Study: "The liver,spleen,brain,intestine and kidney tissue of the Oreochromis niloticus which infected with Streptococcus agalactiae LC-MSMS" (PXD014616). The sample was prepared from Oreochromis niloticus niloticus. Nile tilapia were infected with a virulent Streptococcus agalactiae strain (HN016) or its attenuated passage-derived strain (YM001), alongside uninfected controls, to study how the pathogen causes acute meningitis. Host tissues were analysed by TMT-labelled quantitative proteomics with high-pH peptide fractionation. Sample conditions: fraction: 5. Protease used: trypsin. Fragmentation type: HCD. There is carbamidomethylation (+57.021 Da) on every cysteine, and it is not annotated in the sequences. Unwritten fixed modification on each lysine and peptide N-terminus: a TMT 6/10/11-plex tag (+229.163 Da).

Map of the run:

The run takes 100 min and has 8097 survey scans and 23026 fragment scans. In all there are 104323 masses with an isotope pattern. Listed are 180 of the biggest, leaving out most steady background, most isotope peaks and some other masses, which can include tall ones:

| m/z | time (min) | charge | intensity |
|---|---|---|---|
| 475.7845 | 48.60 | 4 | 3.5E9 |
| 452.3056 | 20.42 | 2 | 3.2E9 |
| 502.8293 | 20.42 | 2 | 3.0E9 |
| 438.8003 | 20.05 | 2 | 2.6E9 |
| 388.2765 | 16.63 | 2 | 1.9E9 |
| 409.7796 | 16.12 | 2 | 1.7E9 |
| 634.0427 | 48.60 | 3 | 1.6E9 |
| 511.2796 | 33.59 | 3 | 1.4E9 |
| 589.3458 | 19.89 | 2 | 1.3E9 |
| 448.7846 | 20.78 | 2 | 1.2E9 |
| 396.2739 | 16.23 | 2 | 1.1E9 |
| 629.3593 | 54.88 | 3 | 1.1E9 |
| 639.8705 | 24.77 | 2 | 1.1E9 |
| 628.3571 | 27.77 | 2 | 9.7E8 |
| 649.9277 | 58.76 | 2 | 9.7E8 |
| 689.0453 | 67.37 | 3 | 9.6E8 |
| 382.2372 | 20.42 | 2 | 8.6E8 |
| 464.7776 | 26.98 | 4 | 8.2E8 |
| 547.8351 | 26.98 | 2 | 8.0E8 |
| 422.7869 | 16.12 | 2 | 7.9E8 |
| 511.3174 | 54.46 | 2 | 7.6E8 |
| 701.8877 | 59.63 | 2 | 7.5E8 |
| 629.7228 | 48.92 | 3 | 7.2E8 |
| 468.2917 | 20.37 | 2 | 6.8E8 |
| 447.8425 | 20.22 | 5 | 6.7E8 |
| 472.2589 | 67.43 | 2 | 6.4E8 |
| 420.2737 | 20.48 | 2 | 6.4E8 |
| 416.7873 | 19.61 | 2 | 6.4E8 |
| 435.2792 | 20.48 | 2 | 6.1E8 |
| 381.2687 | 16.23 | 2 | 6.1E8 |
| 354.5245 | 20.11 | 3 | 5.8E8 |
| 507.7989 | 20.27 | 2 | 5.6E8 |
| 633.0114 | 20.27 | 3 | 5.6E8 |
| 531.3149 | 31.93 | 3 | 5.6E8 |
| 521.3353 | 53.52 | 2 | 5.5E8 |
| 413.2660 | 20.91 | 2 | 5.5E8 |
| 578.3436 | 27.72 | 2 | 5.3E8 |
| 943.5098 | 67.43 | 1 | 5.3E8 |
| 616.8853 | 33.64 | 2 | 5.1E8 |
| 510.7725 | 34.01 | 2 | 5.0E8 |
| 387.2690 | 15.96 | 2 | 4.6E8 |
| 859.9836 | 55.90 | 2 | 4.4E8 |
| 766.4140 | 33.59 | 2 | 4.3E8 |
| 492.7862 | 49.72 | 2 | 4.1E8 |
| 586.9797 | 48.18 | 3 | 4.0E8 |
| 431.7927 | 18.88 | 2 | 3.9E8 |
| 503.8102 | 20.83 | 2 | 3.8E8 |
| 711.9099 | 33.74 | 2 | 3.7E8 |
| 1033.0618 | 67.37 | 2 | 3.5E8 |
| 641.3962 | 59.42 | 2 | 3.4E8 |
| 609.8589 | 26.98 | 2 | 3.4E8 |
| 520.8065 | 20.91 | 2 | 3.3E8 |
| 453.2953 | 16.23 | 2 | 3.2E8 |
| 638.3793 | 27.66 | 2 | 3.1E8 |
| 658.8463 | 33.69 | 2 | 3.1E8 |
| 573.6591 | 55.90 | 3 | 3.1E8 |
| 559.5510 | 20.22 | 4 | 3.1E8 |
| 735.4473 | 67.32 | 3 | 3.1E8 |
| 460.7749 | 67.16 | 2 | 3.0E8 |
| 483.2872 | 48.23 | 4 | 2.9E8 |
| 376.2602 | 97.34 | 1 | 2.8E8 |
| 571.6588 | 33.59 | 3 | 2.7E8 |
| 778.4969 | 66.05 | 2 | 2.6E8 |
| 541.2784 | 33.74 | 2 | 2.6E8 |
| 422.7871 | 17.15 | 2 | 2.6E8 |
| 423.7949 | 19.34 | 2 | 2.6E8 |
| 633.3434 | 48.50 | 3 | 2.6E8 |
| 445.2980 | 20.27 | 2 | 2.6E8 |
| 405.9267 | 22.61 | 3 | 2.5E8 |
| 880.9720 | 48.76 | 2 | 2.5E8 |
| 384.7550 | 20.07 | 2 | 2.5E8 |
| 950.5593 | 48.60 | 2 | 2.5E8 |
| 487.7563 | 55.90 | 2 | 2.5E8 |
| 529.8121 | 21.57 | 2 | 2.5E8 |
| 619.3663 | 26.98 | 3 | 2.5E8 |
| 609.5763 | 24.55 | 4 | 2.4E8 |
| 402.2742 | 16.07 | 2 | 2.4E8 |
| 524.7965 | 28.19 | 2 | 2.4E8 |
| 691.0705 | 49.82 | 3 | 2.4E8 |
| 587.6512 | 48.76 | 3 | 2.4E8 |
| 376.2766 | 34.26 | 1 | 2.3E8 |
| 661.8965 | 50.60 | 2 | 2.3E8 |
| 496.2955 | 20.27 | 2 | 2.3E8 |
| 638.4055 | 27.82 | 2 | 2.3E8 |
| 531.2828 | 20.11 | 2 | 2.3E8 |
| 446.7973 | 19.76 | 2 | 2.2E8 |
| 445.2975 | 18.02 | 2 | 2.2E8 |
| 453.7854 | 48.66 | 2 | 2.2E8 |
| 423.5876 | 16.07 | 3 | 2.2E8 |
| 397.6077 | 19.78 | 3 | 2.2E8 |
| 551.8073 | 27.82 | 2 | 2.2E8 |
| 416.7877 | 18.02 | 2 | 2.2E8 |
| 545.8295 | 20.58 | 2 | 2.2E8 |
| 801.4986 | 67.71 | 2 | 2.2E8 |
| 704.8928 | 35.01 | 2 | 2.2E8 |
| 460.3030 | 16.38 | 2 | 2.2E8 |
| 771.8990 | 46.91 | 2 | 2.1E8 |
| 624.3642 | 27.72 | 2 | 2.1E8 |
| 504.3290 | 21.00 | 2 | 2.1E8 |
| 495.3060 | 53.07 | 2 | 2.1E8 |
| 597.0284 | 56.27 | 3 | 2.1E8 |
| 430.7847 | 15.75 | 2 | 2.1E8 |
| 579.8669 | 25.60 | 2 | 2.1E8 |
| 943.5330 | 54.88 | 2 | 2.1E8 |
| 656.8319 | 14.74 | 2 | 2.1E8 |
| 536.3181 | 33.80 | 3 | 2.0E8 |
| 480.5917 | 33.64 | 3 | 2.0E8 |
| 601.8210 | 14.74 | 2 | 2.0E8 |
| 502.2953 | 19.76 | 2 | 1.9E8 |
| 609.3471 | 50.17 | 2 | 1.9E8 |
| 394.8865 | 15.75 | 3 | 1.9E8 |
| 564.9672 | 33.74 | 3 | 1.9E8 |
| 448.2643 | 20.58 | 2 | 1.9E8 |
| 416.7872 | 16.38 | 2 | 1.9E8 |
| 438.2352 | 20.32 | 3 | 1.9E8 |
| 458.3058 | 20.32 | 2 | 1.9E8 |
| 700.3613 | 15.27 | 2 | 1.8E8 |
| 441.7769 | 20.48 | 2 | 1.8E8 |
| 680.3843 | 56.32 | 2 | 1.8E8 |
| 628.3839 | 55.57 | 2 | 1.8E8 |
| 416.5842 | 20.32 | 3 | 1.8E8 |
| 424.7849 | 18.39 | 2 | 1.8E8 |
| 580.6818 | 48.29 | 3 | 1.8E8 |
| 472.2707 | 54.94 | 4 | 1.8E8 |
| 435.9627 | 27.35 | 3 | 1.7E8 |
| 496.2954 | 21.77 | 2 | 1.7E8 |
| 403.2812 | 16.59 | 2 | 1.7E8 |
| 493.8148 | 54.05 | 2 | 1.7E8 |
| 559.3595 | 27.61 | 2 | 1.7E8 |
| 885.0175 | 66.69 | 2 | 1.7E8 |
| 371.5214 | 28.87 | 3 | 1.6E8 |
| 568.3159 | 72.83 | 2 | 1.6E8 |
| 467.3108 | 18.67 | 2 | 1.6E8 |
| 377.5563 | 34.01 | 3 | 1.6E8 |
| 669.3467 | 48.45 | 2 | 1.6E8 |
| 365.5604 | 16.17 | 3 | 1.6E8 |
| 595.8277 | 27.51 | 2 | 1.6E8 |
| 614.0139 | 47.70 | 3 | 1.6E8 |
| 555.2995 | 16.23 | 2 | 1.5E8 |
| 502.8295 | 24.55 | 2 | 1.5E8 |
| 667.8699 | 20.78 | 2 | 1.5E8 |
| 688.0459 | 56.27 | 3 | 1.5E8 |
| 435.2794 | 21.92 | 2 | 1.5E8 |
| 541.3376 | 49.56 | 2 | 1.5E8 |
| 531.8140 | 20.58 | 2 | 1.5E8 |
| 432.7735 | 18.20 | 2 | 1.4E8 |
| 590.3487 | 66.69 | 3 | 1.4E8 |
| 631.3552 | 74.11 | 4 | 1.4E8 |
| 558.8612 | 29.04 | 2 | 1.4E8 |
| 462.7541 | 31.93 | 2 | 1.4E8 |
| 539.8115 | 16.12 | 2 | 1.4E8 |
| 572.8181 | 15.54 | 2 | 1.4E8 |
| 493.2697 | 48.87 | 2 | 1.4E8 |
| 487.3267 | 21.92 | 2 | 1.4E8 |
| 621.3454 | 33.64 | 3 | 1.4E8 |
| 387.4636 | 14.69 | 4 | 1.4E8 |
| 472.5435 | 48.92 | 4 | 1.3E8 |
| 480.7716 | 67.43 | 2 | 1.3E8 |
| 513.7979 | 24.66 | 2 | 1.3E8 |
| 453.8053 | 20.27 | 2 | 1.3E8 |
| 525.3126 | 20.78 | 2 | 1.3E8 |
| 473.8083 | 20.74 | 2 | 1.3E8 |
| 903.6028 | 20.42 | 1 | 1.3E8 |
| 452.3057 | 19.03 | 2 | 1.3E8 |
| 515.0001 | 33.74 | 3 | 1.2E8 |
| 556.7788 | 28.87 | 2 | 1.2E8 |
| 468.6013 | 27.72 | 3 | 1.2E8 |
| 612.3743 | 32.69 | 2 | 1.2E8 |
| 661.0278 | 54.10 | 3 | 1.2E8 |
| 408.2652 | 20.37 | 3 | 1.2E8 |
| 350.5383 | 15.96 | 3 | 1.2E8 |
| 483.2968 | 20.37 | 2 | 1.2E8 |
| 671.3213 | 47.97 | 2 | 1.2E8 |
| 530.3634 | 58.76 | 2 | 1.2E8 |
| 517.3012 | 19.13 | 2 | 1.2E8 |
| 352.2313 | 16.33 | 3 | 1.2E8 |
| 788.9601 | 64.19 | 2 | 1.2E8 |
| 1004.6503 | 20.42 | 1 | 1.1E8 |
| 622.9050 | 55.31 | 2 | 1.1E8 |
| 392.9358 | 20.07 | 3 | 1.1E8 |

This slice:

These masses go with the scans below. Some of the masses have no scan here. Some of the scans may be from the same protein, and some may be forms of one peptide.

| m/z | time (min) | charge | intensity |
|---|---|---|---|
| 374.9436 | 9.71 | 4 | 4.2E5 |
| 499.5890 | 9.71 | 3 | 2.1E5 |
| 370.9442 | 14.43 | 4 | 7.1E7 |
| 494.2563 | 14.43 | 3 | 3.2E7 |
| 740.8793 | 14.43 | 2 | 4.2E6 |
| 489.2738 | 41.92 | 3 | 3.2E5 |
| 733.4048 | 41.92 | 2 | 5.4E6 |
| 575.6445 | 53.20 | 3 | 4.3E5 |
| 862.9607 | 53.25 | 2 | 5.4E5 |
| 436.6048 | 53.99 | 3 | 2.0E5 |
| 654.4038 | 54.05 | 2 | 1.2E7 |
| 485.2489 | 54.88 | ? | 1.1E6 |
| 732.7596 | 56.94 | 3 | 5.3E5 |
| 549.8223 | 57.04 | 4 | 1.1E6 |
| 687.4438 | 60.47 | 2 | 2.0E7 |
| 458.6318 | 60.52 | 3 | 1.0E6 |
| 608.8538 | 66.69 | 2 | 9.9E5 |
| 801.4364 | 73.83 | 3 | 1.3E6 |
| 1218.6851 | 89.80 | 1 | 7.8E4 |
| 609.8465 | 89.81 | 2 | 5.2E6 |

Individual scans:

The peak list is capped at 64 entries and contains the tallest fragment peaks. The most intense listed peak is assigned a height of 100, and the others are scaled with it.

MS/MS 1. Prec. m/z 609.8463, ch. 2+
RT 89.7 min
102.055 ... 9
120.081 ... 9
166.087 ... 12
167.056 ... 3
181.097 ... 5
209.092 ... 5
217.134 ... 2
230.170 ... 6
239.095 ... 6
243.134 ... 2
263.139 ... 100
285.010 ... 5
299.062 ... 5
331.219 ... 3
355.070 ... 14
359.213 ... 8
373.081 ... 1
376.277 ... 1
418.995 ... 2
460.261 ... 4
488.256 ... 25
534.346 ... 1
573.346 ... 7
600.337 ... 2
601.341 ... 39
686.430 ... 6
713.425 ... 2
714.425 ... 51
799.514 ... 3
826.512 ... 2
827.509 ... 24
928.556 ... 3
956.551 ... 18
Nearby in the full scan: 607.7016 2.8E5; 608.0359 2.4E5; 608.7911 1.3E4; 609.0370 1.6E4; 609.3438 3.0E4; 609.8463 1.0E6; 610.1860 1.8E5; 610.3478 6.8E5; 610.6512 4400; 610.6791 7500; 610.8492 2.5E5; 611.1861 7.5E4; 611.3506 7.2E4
Peptide matches:
* EELLLEPF, firm, 99%
Protein: Myosin, heavy chain 11a, smooth muscle (MYH11, A0A669CGZ8)
Interpreted peaks:
166.087  y1
263.139  y2
359.213  b1
488.256  b2
601.341  b3
714.425  b4
827.509  b5
956.551  b6
600.337  y5-H2O
713.425  y6-H2O
331.219  a1
460.261  a2
573.346  a3
686.430  a4
799.514  a5
928.556  a6
243.134  int EL
102.055  E immonium
120.081  F immonium
230.170  intact tag

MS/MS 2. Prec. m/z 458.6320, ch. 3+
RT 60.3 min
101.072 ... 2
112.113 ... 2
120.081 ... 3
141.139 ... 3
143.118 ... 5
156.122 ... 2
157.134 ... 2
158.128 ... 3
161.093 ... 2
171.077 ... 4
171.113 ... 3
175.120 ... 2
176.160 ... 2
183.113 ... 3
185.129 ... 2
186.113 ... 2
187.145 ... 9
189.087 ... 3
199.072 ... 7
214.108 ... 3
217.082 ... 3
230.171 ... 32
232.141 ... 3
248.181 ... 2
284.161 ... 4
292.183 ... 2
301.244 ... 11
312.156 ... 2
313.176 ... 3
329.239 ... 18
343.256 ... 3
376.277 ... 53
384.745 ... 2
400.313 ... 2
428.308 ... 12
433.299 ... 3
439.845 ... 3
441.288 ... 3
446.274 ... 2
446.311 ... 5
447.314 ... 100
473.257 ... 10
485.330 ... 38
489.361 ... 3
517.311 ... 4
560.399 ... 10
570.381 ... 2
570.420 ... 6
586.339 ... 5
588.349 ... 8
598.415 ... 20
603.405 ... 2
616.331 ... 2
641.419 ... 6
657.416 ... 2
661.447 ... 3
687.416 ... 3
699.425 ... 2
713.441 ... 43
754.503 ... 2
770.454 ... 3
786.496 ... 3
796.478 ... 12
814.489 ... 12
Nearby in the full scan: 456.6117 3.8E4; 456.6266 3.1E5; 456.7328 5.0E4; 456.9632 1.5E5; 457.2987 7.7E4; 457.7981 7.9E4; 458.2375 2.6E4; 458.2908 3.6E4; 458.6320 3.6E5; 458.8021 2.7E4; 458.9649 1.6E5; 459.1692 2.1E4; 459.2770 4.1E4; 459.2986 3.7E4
Peptide matches:
* VVGLDTLAK, firm, 99%
Protein: Myosin, heavy chain 11a, smooth muscle (MYH11, A0A669CGZ8)
Interpreted peaks:
376.277  y1
447.314  y2
560.399  y3
661.447  y4
329.239  b1
428.308  b2
485.330  b3
598.415  b4
713.441  b5
814.489  b6
796.478  b6-H2O
301.244  a1
400.313  a2
570.420  a4
786.496  a6
143.118  int GL-CO
157.134  int LA-CO
171.113  int GL
185.129  int LA
189.087  int DT-CO
199.072  int DT-H2O
217.082  int DT
230.171  intact tag

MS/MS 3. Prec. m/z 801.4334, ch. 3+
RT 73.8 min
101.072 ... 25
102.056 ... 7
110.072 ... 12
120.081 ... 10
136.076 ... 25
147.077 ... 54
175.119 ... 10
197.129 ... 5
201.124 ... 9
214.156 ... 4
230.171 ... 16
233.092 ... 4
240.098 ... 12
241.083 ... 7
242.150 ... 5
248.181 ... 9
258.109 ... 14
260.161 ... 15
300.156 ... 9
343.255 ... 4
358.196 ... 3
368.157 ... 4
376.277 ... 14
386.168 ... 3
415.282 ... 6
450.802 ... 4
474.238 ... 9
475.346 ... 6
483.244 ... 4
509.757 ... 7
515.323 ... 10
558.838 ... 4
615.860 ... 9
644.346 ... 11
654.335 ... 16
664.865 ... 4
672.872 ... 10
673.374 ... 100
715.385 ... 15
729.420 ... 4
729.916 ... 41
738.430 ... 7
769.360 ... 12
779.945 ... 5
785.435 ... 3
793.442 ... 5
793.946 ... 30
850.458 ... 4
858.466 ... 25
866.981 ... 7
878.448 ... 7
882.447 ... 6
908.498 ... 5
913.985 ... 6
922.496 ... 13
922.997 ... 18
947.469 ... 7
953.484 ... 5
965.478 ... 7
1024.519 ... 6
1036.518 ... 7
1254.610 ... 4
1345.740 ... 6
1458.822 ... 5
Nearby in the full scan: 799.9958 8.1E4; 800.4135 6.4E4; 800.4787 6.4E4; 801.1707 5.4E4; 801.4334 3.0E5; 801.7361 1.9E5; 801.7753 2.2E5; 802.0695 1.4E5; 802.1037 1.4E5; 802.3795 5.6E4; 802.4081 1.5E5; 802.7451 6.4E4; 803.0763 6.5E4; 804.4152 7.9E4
Peptide matches:
* KLEAESNDLQEQIADLQ, firm, 99%
Protein: Myosin, heavy chain 11a, smooth muscle (MYH11, A0A669CGZ8)
Interpreted peaks:
147.077  y1
260.161  y2
415.282  b3++
450.802  b4++
515.323  b5++
558.838  b6++
615.860  b7++
1345.740  b8
673.374  b8++
1458.822  b9
729.916  b9++
793.946  b10++
858.466  b11++
922.496  b12++
242.150  y2-H2O
664.865  b8-NH3++
785.435  b10-NH3++
913.985  b12-NH3++
240.098  int QE-H2O
258.109  int QE
300.156  int IAD
368.157  int QEQ-H2O
386.168  int QEQ
101.072  Q immonium
102.056  E immonium
230.171  intact tag
922.997  b12++ 13C

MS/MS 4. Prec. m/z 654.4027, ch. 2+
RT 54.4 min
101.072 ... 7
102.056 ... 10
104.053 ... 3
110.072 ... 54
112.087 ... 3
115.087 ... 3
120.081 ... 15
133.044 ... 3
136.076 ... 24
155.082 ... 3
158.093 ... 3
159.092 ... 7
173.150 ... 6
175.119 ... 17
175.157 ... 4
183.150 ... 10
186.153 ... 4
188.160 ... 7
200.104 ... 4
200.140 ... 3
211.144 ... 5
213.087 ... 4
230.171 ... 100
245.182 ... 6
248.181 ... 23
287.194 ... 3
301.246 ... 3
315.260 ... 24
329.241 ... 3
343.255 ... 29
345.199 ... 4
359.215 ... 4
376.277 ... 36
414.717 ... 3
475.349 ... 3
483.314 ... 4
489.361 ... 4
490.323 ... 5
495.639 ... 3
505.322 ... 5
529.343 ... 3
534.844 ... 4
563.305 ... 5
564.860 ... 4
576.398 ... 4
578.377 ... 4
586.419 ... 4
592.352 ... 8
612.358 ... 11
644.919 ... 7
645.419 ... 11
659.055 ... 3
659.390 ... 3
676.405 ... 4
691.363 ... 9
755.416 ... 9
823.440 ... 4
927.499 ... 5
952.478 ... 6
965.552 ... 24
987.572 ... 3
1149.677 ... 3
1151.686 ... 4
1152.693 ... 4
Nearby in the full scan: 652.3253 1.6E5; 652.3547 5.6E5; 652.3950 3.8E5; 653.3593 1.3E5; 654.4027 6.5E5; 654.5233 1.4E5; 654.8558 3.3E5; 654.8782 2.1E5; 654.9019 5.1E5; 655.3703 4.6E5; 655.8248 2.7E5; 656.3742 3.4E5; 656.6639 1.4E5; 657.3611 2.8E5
Peptide matches:
* LPIYSEK, good, 95%
Protein: Myosin, heavy chain 11a, smooth muscle (MYH11, A0A669CGZ8)
Interpreted peaks:
376.277  y1
505.322  y2
592.352  y3
755.416  y4
965.552  y6
343.255  b1
315.260  a1
102.056  E immonium
136.076  Y immonium
230.171  intact tag

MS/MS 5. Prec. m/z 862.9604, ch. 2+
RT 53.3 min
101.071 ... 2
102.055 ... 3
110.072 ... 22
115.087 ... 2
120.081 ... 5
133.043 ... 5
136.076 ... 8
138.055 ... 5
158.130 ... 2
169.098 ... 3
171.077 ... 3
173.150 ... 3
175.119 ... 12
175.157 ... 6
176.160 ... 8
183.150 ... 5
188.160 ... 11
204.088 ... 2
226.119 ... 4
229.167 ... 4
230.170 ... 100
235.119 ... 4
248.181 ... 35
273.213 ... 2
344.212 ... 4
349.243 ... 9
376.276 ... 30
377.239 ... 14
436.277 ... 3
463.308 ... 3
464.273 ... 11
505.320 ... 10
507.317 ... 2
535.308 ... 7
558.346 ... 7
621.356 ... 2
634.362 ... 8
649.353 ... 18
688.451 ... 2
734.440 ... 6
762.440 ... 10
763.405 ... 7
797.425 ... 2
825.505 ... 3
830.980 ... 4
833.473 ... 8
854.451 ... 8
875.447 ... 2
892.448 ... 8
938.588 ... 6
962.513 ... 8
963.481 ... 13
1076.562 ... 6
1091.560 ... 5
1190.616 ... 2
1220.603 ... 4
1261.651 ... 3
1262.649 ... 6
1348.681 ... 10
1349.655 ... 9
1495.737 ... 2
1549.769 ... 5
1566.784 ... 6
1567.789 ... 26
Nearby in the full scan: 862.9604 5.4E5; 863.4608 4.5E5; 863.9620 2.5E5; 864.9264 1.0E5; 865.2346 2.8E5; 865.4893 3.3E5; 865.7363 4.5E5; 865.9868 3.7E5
Peptide matches:
* FSANLAEEEEK, firm, 99%
Protein: Myosin, heavy chain 11a, smooth muscle (MYH11, A0A669CGZ8)
Interpreted peaks:
376.276  y1
505.320  y2
634.362  y3
763.405  y4
892.448  y5
963.481  y6
1076.562  y7
1190.616  y8
1261.651  y9
1348.681  y10
377.239  b1
464.273  b2
535.308  b3
649.353  b4
762.440  b5
833.473  b6
962.513  b7
1091.560  b8
1220.603  b9
1349.655  b10
349.243  a1
436.277  a2
507.317  a3
621.356  a4
734.440  a5
854.451  parent-NH3++
102.055  E immonium
120.081  F immonium
230.170  intact tag

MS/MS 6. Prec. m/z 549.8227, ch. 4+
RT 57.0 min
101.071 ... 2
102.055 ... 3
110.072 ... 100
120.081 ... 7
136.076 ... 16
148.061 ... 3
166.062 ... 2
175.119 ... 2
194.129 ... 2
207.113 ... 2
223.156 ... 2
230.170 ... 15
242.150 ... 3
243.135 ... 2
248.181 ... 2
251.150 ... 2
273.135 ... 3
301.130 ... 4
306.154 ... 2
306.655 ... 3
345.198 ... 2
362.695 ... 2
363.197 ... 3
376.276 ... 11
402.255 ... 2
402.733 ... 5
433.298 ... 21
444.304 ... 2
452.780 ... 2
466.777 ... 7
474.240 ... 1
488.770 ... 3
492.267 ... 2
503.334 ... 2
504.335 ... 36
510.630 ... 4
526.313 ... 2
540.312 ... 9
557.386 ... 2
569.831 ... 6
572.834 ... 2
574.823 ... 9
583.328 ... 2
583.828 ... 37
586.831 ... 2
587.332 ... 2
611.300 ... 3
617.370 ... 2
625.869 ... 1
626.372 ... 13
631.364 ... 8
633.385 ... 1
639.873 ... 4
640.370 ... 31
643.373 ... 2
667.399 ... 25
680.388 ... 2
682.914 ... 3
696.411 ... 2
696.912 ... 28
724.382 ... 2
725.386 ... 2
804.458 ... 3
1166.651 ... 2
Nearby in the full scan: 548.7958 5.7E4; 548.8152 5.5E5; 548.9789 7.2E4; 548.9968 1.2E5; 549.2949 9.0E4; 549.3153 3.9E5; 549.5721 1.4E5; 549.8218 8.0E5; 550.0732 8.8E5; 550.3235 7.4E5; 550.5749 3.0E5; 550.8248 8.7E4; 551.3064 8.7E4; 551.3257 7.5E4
Peptide matches:
* DKTEFSILHYAGK, firm, 99%
Protein: Myosin, heavy chain 11a, smooth muscle (MYH11, A0A669CGZ8)
Interpreted peaks:
376.276  y1
433.298  y2
504.335  y3
667.399  y4
804.458  y5
402.733  y5++
345.198  b1
402.255  b3++
466.777  b4++
540.312  b5++
1166.651  b6
583.828  b6++
640.370  b7++
696.912  b8++
510.630  b9+++
574.823  b6-H2O++
631.364  b7-H2O++
223.156  int LH-CO
251.150  int LH
273.135  int HY-CO
301.130  int HY
102.055  E immonium
110.072  H immonium
120.081  F immonium
136.076  Y immonium
230.170  intact tag

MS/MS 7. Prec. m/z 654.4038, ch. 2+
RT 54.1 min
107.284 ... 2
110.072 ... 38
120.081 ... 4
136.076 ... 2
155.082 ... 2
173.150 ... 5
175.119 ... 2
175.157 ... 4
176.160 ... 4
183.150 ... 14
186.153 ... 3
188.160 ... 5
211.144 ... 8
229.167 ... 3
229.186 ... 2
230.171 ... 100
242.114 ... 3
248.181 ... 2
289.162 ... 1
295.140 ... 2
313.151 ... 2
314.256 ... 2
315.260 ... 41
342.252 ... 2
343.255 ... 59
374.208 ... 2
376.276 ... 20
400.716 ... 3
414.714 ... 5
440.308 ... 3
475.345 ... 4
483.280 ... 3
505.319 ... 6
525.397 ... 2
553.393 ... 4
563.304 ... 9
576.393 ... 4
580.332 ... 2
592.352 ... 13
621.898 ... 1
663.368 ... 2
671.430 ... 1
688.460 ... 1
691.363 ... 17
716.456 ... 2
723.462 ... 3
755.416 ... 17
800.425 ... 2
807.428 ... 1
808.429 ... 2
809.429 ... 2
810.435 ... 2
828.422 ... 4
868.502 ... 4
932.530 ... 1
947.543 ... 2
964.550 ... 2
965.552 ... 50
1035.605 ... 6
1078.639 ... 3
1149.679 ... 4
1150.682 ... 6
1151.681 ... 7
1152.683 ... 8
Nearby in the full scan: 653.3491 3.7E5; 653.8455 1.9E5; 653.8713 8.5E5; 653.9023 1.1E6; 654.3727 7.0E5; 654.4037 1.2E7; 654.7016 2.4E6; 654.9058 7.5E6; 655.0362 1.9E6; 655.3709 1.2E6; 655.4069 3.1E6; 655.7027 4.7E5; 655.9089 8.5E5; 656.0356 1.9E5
Same precursor as scan 4 and at about the same time. Shared peaks include that scan's b1, y1, y2, y3, y4 and y6.
Peptide matches:
* LPIYSEK, firm, 99%
Protein: Myosin, heavy chain 11a, smooth muscle (MYH11, A0A669CGZ8)
Interpreted peaks:
376.276  y1
505.319  y2
592.352  y3
755.416  y4
868.502  y5
965.552  y6
483.280  y6++
343.255  b1
440.308  b2
553.393  b3
716.456  b4
932.530  b6
947.543  y6-H2O
315.260  a1
525.397  a3
688.460  a4
183.150  int PI-CO
211.144  int PI
374.208  int PIY
136.076  Y immonium
230.171  intact tag
Looks chimeric with: FADQHVPGSAFTVK (3+), giving y2 475.345, b3 563.304, y3 576.393, b4 691.363, y4 723.462, b5 828.422, y8 1035.605

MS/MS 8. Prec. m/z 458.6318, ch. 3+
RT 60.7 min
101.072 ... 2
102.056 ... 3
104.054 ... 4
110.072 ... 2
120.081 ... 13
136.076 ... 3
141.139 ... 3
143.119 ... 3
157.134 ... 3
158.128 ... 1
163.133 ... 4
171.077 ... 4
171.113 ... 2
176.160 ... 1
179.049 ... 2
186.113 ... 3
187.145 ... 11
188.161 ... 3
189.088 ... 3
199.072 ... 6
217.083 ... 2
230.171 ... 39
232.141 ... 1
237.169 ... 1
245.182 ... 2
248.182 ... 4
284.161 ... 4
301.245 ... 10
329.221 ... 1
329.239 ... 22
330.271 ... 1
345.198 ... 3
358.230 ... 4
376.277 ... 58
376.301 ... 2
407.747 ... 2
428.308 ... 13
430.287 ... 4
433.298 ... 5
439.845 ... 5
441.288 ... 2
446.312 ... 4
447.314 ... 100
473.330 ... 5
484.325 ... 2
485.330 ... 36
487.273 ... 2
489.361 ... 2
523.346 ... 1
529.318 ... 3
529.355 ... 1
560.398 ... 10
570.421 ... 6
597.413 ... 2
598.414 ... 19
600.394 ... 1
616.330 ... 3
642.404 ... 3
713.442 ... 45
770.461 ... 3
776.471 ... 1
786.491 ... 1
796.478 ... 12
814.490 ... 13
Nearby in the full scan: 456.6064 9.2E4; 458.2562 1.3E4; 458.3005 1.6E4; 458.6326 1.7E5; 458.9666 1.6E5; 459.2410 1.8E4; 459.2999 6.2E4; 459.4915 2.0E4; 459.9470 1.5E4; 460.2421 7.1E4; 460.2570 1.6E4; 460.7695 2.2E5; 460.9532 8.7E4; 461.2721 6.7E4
The same precursor as scan 2 and at about the same time. Recurring here: scan 2's b2, b3, b4, b5, b6, y1, y2 and y3.
Peptide matches:
* VVGLDTLAK, firm, 99%
Protein: Myosin, heavy chain 11a, smooth muscle (MYH11, A0A669CGZ8)
Interpreted peaks:
376.277  y1
447.314  y2
560.398  y3
776.471  y5
329.239  b1
428.308  b2
485.330  b3
598.414  b4
713.442  b5
814.490  b6
430.287  y2-NH3
796.478  b6-H2O
301.245  a1
570.421  a4
786.491  a6
143.119  int GL-CO
171.113  int GL
189.088  int DT-CO
199.072  int DT-H2O
217.083  int DT
230.171  intact tag

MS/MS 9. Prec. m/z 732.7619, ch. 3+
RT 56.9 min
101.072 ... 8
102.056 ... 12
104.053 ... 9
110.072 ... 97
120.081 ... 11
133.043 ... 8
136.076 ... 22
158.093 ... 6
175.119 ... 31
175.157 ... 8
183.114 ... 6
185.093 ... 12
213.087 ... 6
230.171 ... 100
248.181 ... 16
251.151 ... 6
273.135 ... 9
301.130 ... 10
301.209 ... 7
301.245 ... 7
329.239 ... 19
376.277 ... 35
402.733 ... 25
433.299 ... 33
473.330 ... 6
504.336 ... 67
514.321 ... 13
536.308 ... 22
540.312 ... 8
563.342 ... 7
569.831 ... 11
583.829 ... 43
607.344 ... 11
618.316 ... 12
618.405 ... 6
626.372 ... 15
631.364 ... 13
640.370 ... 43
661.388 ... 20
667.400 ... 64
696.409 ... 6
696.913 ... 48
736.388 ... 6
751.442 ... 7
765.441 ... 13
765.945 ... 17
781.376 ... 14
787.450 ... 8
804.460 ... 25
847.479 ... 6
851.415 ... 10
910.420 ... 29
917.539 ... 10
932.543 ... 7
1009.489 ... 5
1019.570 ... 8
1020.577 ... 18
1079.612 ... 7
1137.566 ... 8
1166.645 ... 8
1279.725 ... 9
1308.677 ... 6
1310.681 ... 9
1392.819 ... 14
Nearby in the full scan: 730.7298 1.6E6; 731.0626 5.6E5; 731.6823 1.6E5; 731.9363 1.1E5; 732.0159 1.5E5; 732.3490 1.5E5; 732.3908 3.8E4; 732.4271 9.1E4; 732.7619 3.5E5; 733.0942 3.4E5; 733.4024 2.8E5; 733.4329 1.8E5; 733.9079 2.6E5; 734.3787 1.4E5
Same neutral mass as scan 6, at another charge and at about the same time. Shared peaks include that scan's b7++, b8++, y1, y2, y3, y4, y5 and y5++.
Peptide matches:
* DKTEFSILHYAGK, firm, 99%
Protein: Myosin, heavy chain 11a, smooth muscle (MYH11, A0A669CGZ8)
Interpreted peaks:
376.277  y1
433.299  y2
504.336  y3
667.400  y4
804.460  y5
402.733  y5++
917.539  y6
932.543  b4
1079.612  b5
540.312  b5++
1166.645  b6
583.829  b6++
1279.725  b7
640.370  b7++
1392.819  b8
696.913  b8++
765.441  b9++
631.364  b7-H2O++
251.151  int LH
273.135  int HY-CO
301.130  int HY
102.056  E immonium
110.072  H immonium
120.081  F immonium
136.076  Y immonium
230.171  intact tag
765.945  b9++ 13C

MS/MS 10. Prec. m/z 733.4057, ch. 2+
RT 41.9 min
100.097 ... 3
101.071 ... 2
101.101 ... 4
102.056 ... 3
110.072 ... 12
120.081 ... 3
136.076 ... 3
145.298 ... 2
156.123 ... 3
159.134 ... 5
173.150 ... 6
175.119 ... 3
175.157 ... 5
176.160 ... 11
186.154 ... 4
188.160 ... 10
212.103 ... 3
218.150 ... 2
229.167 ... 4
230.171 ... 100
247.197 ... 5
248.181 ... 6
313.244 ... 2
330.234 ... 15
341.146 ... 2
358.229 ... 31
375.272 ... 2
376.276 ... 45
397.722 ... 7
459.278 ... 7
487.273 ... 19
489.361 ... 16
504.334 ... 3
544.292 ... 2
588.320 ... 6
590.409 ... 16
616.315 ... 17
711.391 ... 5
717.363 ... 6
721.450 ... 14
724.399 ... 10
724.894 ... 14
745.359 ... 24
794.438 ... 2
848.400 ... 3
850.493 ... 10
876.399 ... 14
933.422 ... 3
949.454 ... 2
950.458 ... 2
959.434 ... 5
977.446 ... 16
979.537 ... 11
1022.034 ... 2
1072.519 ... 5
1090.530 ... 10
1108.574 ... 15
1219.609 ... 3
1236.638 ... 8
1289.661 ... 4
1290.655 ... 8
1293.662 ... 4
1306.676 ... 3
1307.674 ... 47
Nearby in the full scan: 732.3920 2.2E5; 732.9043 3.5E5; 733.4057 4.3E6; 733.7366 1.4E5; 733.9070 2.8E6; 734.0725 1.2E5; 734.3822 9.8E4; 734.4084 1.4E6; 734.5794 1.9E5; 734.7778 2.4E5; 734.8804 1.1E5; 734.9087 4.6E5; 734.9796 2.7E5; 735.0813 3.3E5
Peptide matches:
* QEEEMTLK, firm, 99%
Protein: Myosin, heavy chain 11a, smooth muscle (MYH11, A0A669CGZ8)
Interpreted peaks:
376.276  y1
489.361  y2
590.409  y3
721.450  y4
850.493  y5
979.537  y6
1108.574  y7
358.229  b1
487.273  b2
616.315  b3
745.359  b4
876.399  b5
977.446  b6
1090.530  b7
959.434  b6-H2O
1072.519  b7-H2O
330.234  a1
459.278  a2
588.320  a3
717.363  a4
848.400  a5
949.454  a6
724.399  parent-H2O++
724.894  parent-NH3++
101.071  Q immonium
102.056  E immonium
230.171  intact tag
950.458  a6 13C

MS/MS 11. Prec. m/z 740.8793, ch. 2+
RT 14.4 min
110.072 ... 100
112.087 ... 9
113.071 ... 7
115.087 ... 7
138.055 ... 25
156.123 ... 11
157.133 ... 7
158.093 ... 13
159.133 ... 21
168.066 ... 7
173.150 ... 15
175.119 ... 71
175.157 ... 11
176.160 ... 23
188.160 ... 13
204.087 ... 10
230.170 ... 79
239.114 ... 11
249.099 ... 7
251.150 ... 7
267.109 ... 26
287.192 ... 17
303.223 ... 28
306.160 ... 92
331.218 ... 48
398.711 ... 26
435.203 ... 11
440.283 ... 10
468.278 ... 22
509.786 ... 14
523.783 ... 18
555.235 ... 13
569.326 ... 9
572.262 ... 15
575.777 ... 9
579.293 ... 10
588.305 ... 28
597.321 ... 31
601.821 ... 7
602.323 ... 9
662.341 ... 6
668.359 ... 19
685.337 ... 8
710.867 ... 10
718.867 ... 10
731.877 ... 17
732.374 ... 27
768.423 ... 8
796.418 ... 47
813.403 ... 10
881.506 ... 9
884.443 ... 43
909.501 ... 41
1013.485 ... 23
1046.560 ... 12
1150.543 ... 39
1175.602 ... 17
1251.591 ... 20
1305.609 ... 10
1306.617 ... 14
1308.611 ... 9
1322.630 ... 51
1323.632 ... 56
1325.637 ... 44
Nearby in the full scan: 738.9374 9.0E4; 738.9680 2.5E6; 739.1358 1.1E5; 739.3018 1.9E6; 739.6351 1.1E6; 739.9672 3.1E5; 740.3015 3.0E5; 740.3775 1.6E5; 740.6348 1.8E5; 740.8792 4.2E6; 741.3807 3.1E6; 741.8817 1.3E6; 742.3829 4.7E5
Peptide matches:
* THEAQIHEMR, firm, 99%
Protein: Myosin, heavy chain 11a, smooth muscle (MYH11, A0A669CGZ8)
Interpreted peaks:
175.119  y1
306.160  y2
435.203  y3
572.262  y4
813.403  y6
884.443  y7
1013.485  y8
1150.543  y9
575.777  y9++
331.218  b1
468.278  b2
597.321  b3
668.359  b4
796.418  b5
398.711  b5++
909.501  b6
1046.560  b7
523.783  b7++
1175.602  b8
588.305  b8++
158.093  y1-NH3
555.235  y4-NH3
303.223  a1
440.283  a2
569.326  a3
768.423  a5
881.506  a6
731.877  parent-H2O++
732.374  parent-NH3++
239.114  int HE-CO
249.099  int HE-H2O
251.150  int IH
267.109  int HE
110.072  H immonium
112.087  R-NH3 immonium
230.170  intact tag

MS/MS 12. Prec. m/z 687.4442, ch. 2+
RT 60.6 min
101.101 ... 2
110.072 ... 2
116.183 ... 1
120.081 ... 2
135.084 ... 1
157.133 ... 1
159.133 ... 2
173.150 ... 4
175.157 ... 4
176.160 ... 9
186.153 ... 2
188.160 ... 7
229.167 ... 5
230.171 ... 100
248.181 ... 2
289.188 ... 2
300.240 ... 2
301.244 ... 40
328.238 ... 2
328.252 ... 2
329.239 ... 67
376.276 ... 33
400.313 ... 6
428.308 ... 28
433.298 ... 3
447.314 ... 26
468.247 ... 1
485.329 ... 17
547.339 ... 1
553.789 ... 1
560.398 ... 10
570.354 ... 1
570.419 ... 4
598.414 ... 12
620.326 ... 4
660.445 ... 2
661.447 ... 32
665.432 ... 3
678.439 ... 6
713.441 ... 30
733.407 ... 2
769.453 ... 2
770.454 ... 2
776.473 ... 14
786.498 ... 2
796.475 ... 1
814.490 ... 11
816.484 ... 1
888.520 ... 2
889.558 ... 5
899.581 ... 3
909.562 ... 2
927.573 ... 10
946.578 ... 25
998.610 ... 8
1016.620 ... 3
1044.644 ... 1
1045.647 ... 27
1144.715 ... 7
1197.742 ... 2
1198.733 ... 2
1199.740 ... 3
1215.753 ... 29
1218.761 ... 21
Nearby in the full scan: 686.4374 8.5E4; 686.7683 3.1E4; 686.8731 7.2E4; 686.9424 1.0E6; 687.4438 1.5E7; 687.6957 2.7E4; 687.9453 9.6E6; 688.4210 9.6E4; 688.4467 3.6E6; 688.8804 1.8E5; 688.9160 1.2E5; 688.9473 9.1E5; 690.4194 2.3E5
The same neutral mass as scan 8, in a different charge state and at about the same time. The peaks in common include that scan's b3, b4, b5, b6, y1, y2, y3 and y5.
Peptide matches:
* VVGLDTLAK, firm, 99%
Protein: Myosin, heavy chain 11a, smooth muscle (MYH11, A0A669CGZ8)
Interpreted peaks:
376.276  y1
447.314  y2
560.398  y3
661.447  y4
776.473  y5
889.558  y6
946.578  y7
1045.647  y8
329.239  b1
428.308  b2
485.329  b3
598.414  b4
713.441  b5
814.490  b6
927.573  b7
998.610  b8
796.475  b6-H2O
909.562  b7-H2O
301.244  a1
400.313  a2
570.419  a4
786.498  a6
899.581  a7
678.439  parent-H2O++
230.171  intact tag

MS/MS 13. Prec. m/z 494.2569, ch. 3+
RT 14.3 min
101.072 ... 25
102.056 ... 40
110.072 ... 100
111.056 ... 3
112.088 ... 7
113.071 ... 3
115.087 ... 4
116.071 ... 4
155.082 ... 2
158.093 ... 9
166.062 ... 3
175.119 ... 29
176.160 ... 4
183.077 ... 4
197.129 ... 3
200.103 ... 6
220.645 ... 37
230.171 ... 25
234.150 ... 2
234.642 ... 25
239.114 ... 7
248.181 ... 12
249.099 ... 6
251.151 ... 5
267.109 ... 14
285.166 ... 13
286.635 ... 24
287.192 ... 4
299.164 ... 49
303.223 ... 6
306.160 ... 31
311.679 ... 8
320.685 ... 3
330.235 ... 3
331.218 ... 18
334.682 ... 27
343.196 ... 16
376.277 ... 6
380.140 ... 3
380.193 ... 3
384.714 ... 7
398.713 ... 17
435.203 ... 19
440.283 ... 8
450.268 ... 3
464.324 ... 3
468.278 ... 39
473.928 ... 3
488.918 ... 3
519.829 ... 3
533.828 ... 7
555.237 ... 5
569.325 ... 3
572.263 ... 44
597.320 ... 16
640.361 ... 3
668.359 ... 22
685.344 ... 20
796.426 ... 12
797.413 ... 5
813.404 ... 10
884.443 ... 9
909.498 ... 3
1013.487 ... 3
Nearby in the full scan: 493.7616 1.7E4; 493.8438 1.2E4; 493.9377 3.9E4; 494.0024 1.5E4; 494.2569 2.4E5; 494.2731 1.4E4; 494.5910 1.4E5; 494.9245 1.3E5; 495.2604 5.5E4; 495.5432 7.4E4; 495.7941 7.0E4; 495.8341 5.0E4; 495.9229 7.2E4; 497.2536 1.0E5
The same neutral mass as scan 11, in a different charge state and at about the same time. The peaks in common include scan 11's b6, y1, y2, y3, y4, y6, y7 and y8.
Peptide matches:
* THEAQIHEMR, firm, 99%
Protein: Myosin, heavy chain 11a, smooth muscle (MYH11, A0A669CGZ8)
Interpreted peaks:
175.119  y1
306.160  y2
435.203  y3
572.263  y4
286.635  y4++
685.344  y5
813.404  y6
884.443  y7
1013.487  y8
331.218  b1
468.278  b2
234.642  b2++
597.320  b3
299.164  b3++
668.359  b4
334.682  b4++
398.713  b5++
909.498  b6
158.093  y1-NH3
555.237  y4-NH3
450.268  b2-H2O
303.223  a1
440.283  a2
569.325  a3
640.361  a4
200.103  int AQ
239.114  int HE-CO
249.099  int HE-H2O
251.151  int IH
267.109  int HE
380.193  int IHE
101.072  Q immonium
102.056  E immonium
110.072  H immonium
112.088  R-NH3 immonium
230.171  intact tag

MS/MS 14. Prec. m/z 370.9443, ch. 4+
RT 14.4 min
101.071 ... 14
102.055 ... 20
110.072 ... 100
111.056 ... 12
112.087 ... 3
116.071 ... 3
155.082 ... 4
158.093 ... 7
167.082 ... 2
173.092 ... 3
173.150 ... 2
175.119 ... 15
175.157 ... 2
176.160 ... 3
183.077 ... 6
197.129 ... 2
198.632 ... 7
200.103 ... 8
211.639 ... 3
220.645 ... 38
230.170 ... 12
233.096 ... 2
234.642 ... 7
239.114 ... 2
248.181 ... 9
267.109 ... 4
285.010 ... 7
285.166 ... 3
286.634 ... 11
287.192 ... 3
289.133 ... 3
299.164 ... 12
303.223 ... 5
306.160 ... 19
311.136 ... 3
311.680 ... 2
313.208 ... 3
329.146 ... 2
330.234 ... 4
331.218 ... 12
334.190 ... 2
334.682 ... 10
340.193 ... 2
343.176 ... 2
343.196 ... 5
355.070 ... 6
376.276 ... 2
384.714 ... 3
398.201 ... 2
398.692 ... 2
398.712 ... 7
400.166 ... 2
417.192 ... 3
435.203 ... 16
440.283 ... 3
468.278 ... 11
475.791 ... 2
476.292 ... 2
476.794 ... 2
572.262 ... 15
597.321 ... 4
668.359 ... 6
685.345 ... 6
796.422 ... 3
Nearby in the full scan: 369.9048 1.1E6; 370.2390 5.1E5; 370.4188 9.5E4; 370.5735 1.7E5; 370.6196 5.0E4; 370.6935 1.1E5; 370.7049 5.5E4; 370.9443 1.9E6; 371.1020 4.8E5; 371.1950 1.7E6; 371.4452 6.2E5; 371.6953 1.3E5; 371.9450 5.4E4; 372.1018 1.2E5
Same neutral mass as scan 13, in a different charge state and at about the same time. Recurring here: that scan's b4++, b5++, y1, y2, y3, y4, y4++ and y5.
Peptide matches:
* THEAQIHEMR, firm, 99%
Protein: Myosin, heavy chain 11a, smooth muscle (MYH11, A0A669CGZ8)
Interpreted peaks:
175.119  y1
306.160  y2
435.203  y3
572.262  y4
286.634  y4++
685.345  y5
343.176  y5++
331.218  b1
468.278  b2
234.642  b2++
597.321  b3
299.164  b3++
668.359  b4
334.682  b4++
796.422  b5
398.712  b5++
158.093  y1-NH3
289.133  y2-NH3
417.192  y3-H2O
398.201  y6-H2O++
398.692  y6-NH3++
303.223  a1
440.283  a2
200.103  int AQ
239.114  int HE-CO
267.109  int HE
311.136  int EAQ-H2O
329.146  int EAQ
101.071  Q immonium
102.055  E immonium
110.072  H immonium
112.087  R-NH3 immonium
230.170  intact tag

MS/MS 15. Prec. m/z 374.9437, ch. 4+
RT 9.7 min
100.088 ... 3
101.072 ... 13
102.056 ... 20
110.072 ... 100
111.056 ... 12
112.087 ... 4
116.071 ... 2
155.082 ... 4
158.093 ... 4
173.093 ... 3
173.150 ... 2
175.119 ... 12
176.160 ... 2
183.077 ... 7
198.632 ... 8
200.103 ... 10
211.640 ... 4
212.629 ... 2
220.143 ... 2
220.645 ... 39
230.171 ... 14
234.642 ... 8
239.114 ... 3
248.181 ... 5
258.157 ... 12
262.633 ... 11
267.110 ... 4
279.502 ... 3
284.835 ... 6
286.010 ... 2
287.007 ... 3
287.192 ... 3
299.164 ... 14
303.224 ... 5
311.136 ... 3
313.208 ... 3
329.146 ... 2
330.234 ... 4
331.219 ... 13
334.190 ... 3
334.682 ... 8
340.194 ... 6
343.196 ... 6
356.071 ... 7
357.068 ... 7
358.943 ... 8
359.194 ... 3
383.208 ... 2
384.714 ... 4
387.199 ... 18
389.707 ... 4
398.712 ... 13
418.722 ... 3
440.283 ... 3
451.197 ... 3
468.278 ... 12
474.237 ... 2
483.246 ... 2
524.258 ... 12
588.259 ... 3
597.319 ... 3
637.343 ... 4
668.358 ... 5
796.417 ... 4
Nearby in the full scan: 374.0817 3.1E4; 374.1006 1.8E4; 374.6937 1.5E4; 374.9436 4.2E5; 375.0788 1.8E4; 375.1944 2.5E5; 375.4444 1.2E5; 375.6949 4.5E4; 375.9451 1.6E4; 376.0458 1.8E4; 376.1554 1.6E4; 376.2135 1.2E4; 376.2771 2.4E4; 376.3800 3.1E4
Compared with scan 13, the neutral mass is about 16.00 Da heavier. Recurring here: scan 13's b2, b2++, b3, b3++, b4, b4++, b5++ and y1. Shifted by that mass: that scan's y3 to 451.197, y4 to 588.259.
Peptide matches:
* THEAQIHEM[Oxidation]R, firm, 99%
Protein: Myosin, heavy chain 11a, smooth muscle (MYH11, A0A669CGZ8)
Interpreted peaks:
175.119  y1
451.197  y3
588.259  y4
331.219  b1
468.278  b2
234.642  b2++
597.319  b3
299.164  b3++
668.358  b4
334.682  b4++
796.417  b5
398.712  b5++
158.093  y1-NH3
258.157  y2-CH4SO
387.199  y3-CH4SO
524.258  y4-CH4SO
637.343  y5-CH4SO
389.707  b5-H2O++
303.224  a1
440.283  a2
358.943  parent-CH4SO++++
200.103  int AQ
239.114  int HE-CO
267.110  int HE
311.136  int EAQ-H2O
329.146  int EAQ
101.072  Q immonium
102.056  E immonium
110.072  H immonium
112.087  R-NH3 immonium
230.171  intact tag
359.194  parent-CH4SO++++ 13C

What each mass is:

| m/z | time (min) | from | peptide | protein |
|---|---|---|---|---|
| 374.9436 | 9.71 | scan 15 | THEAQIHEM[Oxidation]R | MYH11 |
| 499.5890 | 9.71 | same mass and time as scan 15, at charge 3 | THEAQIHEM[Oxidation]R | MYH11 |
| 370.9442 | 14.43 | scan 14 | THEAQIHEMR | MYH11 |
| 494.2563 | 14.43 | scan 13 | THEAQIHEMR | MYH11 |
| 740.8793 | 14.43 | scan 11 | THEAQIHEMR | MYH11 |
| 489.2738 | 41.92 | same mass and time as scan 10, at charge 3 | QEEEMTLK | MYH11 |
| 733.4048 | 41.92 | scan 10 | QEEEMTLK | MYH11 |
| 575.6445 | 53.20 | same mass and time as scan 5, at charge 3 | FSANLAEEEEK | MYH11 |
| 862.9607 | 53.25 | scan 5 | FSANLAEEEEK | MYH11 |
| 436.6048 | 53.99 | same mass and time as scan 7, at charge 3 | LPIYSEK | MYH11 |
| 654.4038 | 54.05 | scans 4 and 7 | LPIYSEK | MYH11 |
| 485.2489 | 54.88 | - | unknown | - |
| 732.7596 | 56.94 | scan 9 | DKTEFSILHYAGK | MYH11 |
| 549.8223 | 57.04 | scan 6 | DKTEFSILHYAGK | MYH11 |
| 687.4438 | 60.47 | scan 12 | VVGLDTLAK | MYH11 |
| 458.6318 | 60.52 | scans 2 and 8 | VVGLDTLAK | MYH11 |
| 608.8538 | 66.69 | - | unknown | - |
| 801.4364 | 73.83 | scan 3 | KLEAESNDLQEQIADLQ | MYH11 |
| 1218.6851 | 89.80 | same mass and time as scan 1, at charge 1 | EELLLEPF | MYH11 |
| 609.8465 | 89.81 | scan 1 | EELLLEPF | MYH11 |

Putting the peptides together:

- Scans 1, 2, 3, 4, 5, 6, 7, 8, 9, 10, 11, 12, 13, 14 and 15: 8 peptides of Myosin, heavy chain 11a, smooth muscle (MYH11, A0A669CGZ8). These scans cover residues 130-136, 304-311, 578-590, 632-640, 857-864, 1018-1028, 1066-1082 and 1196-1205 of its 1978 residues.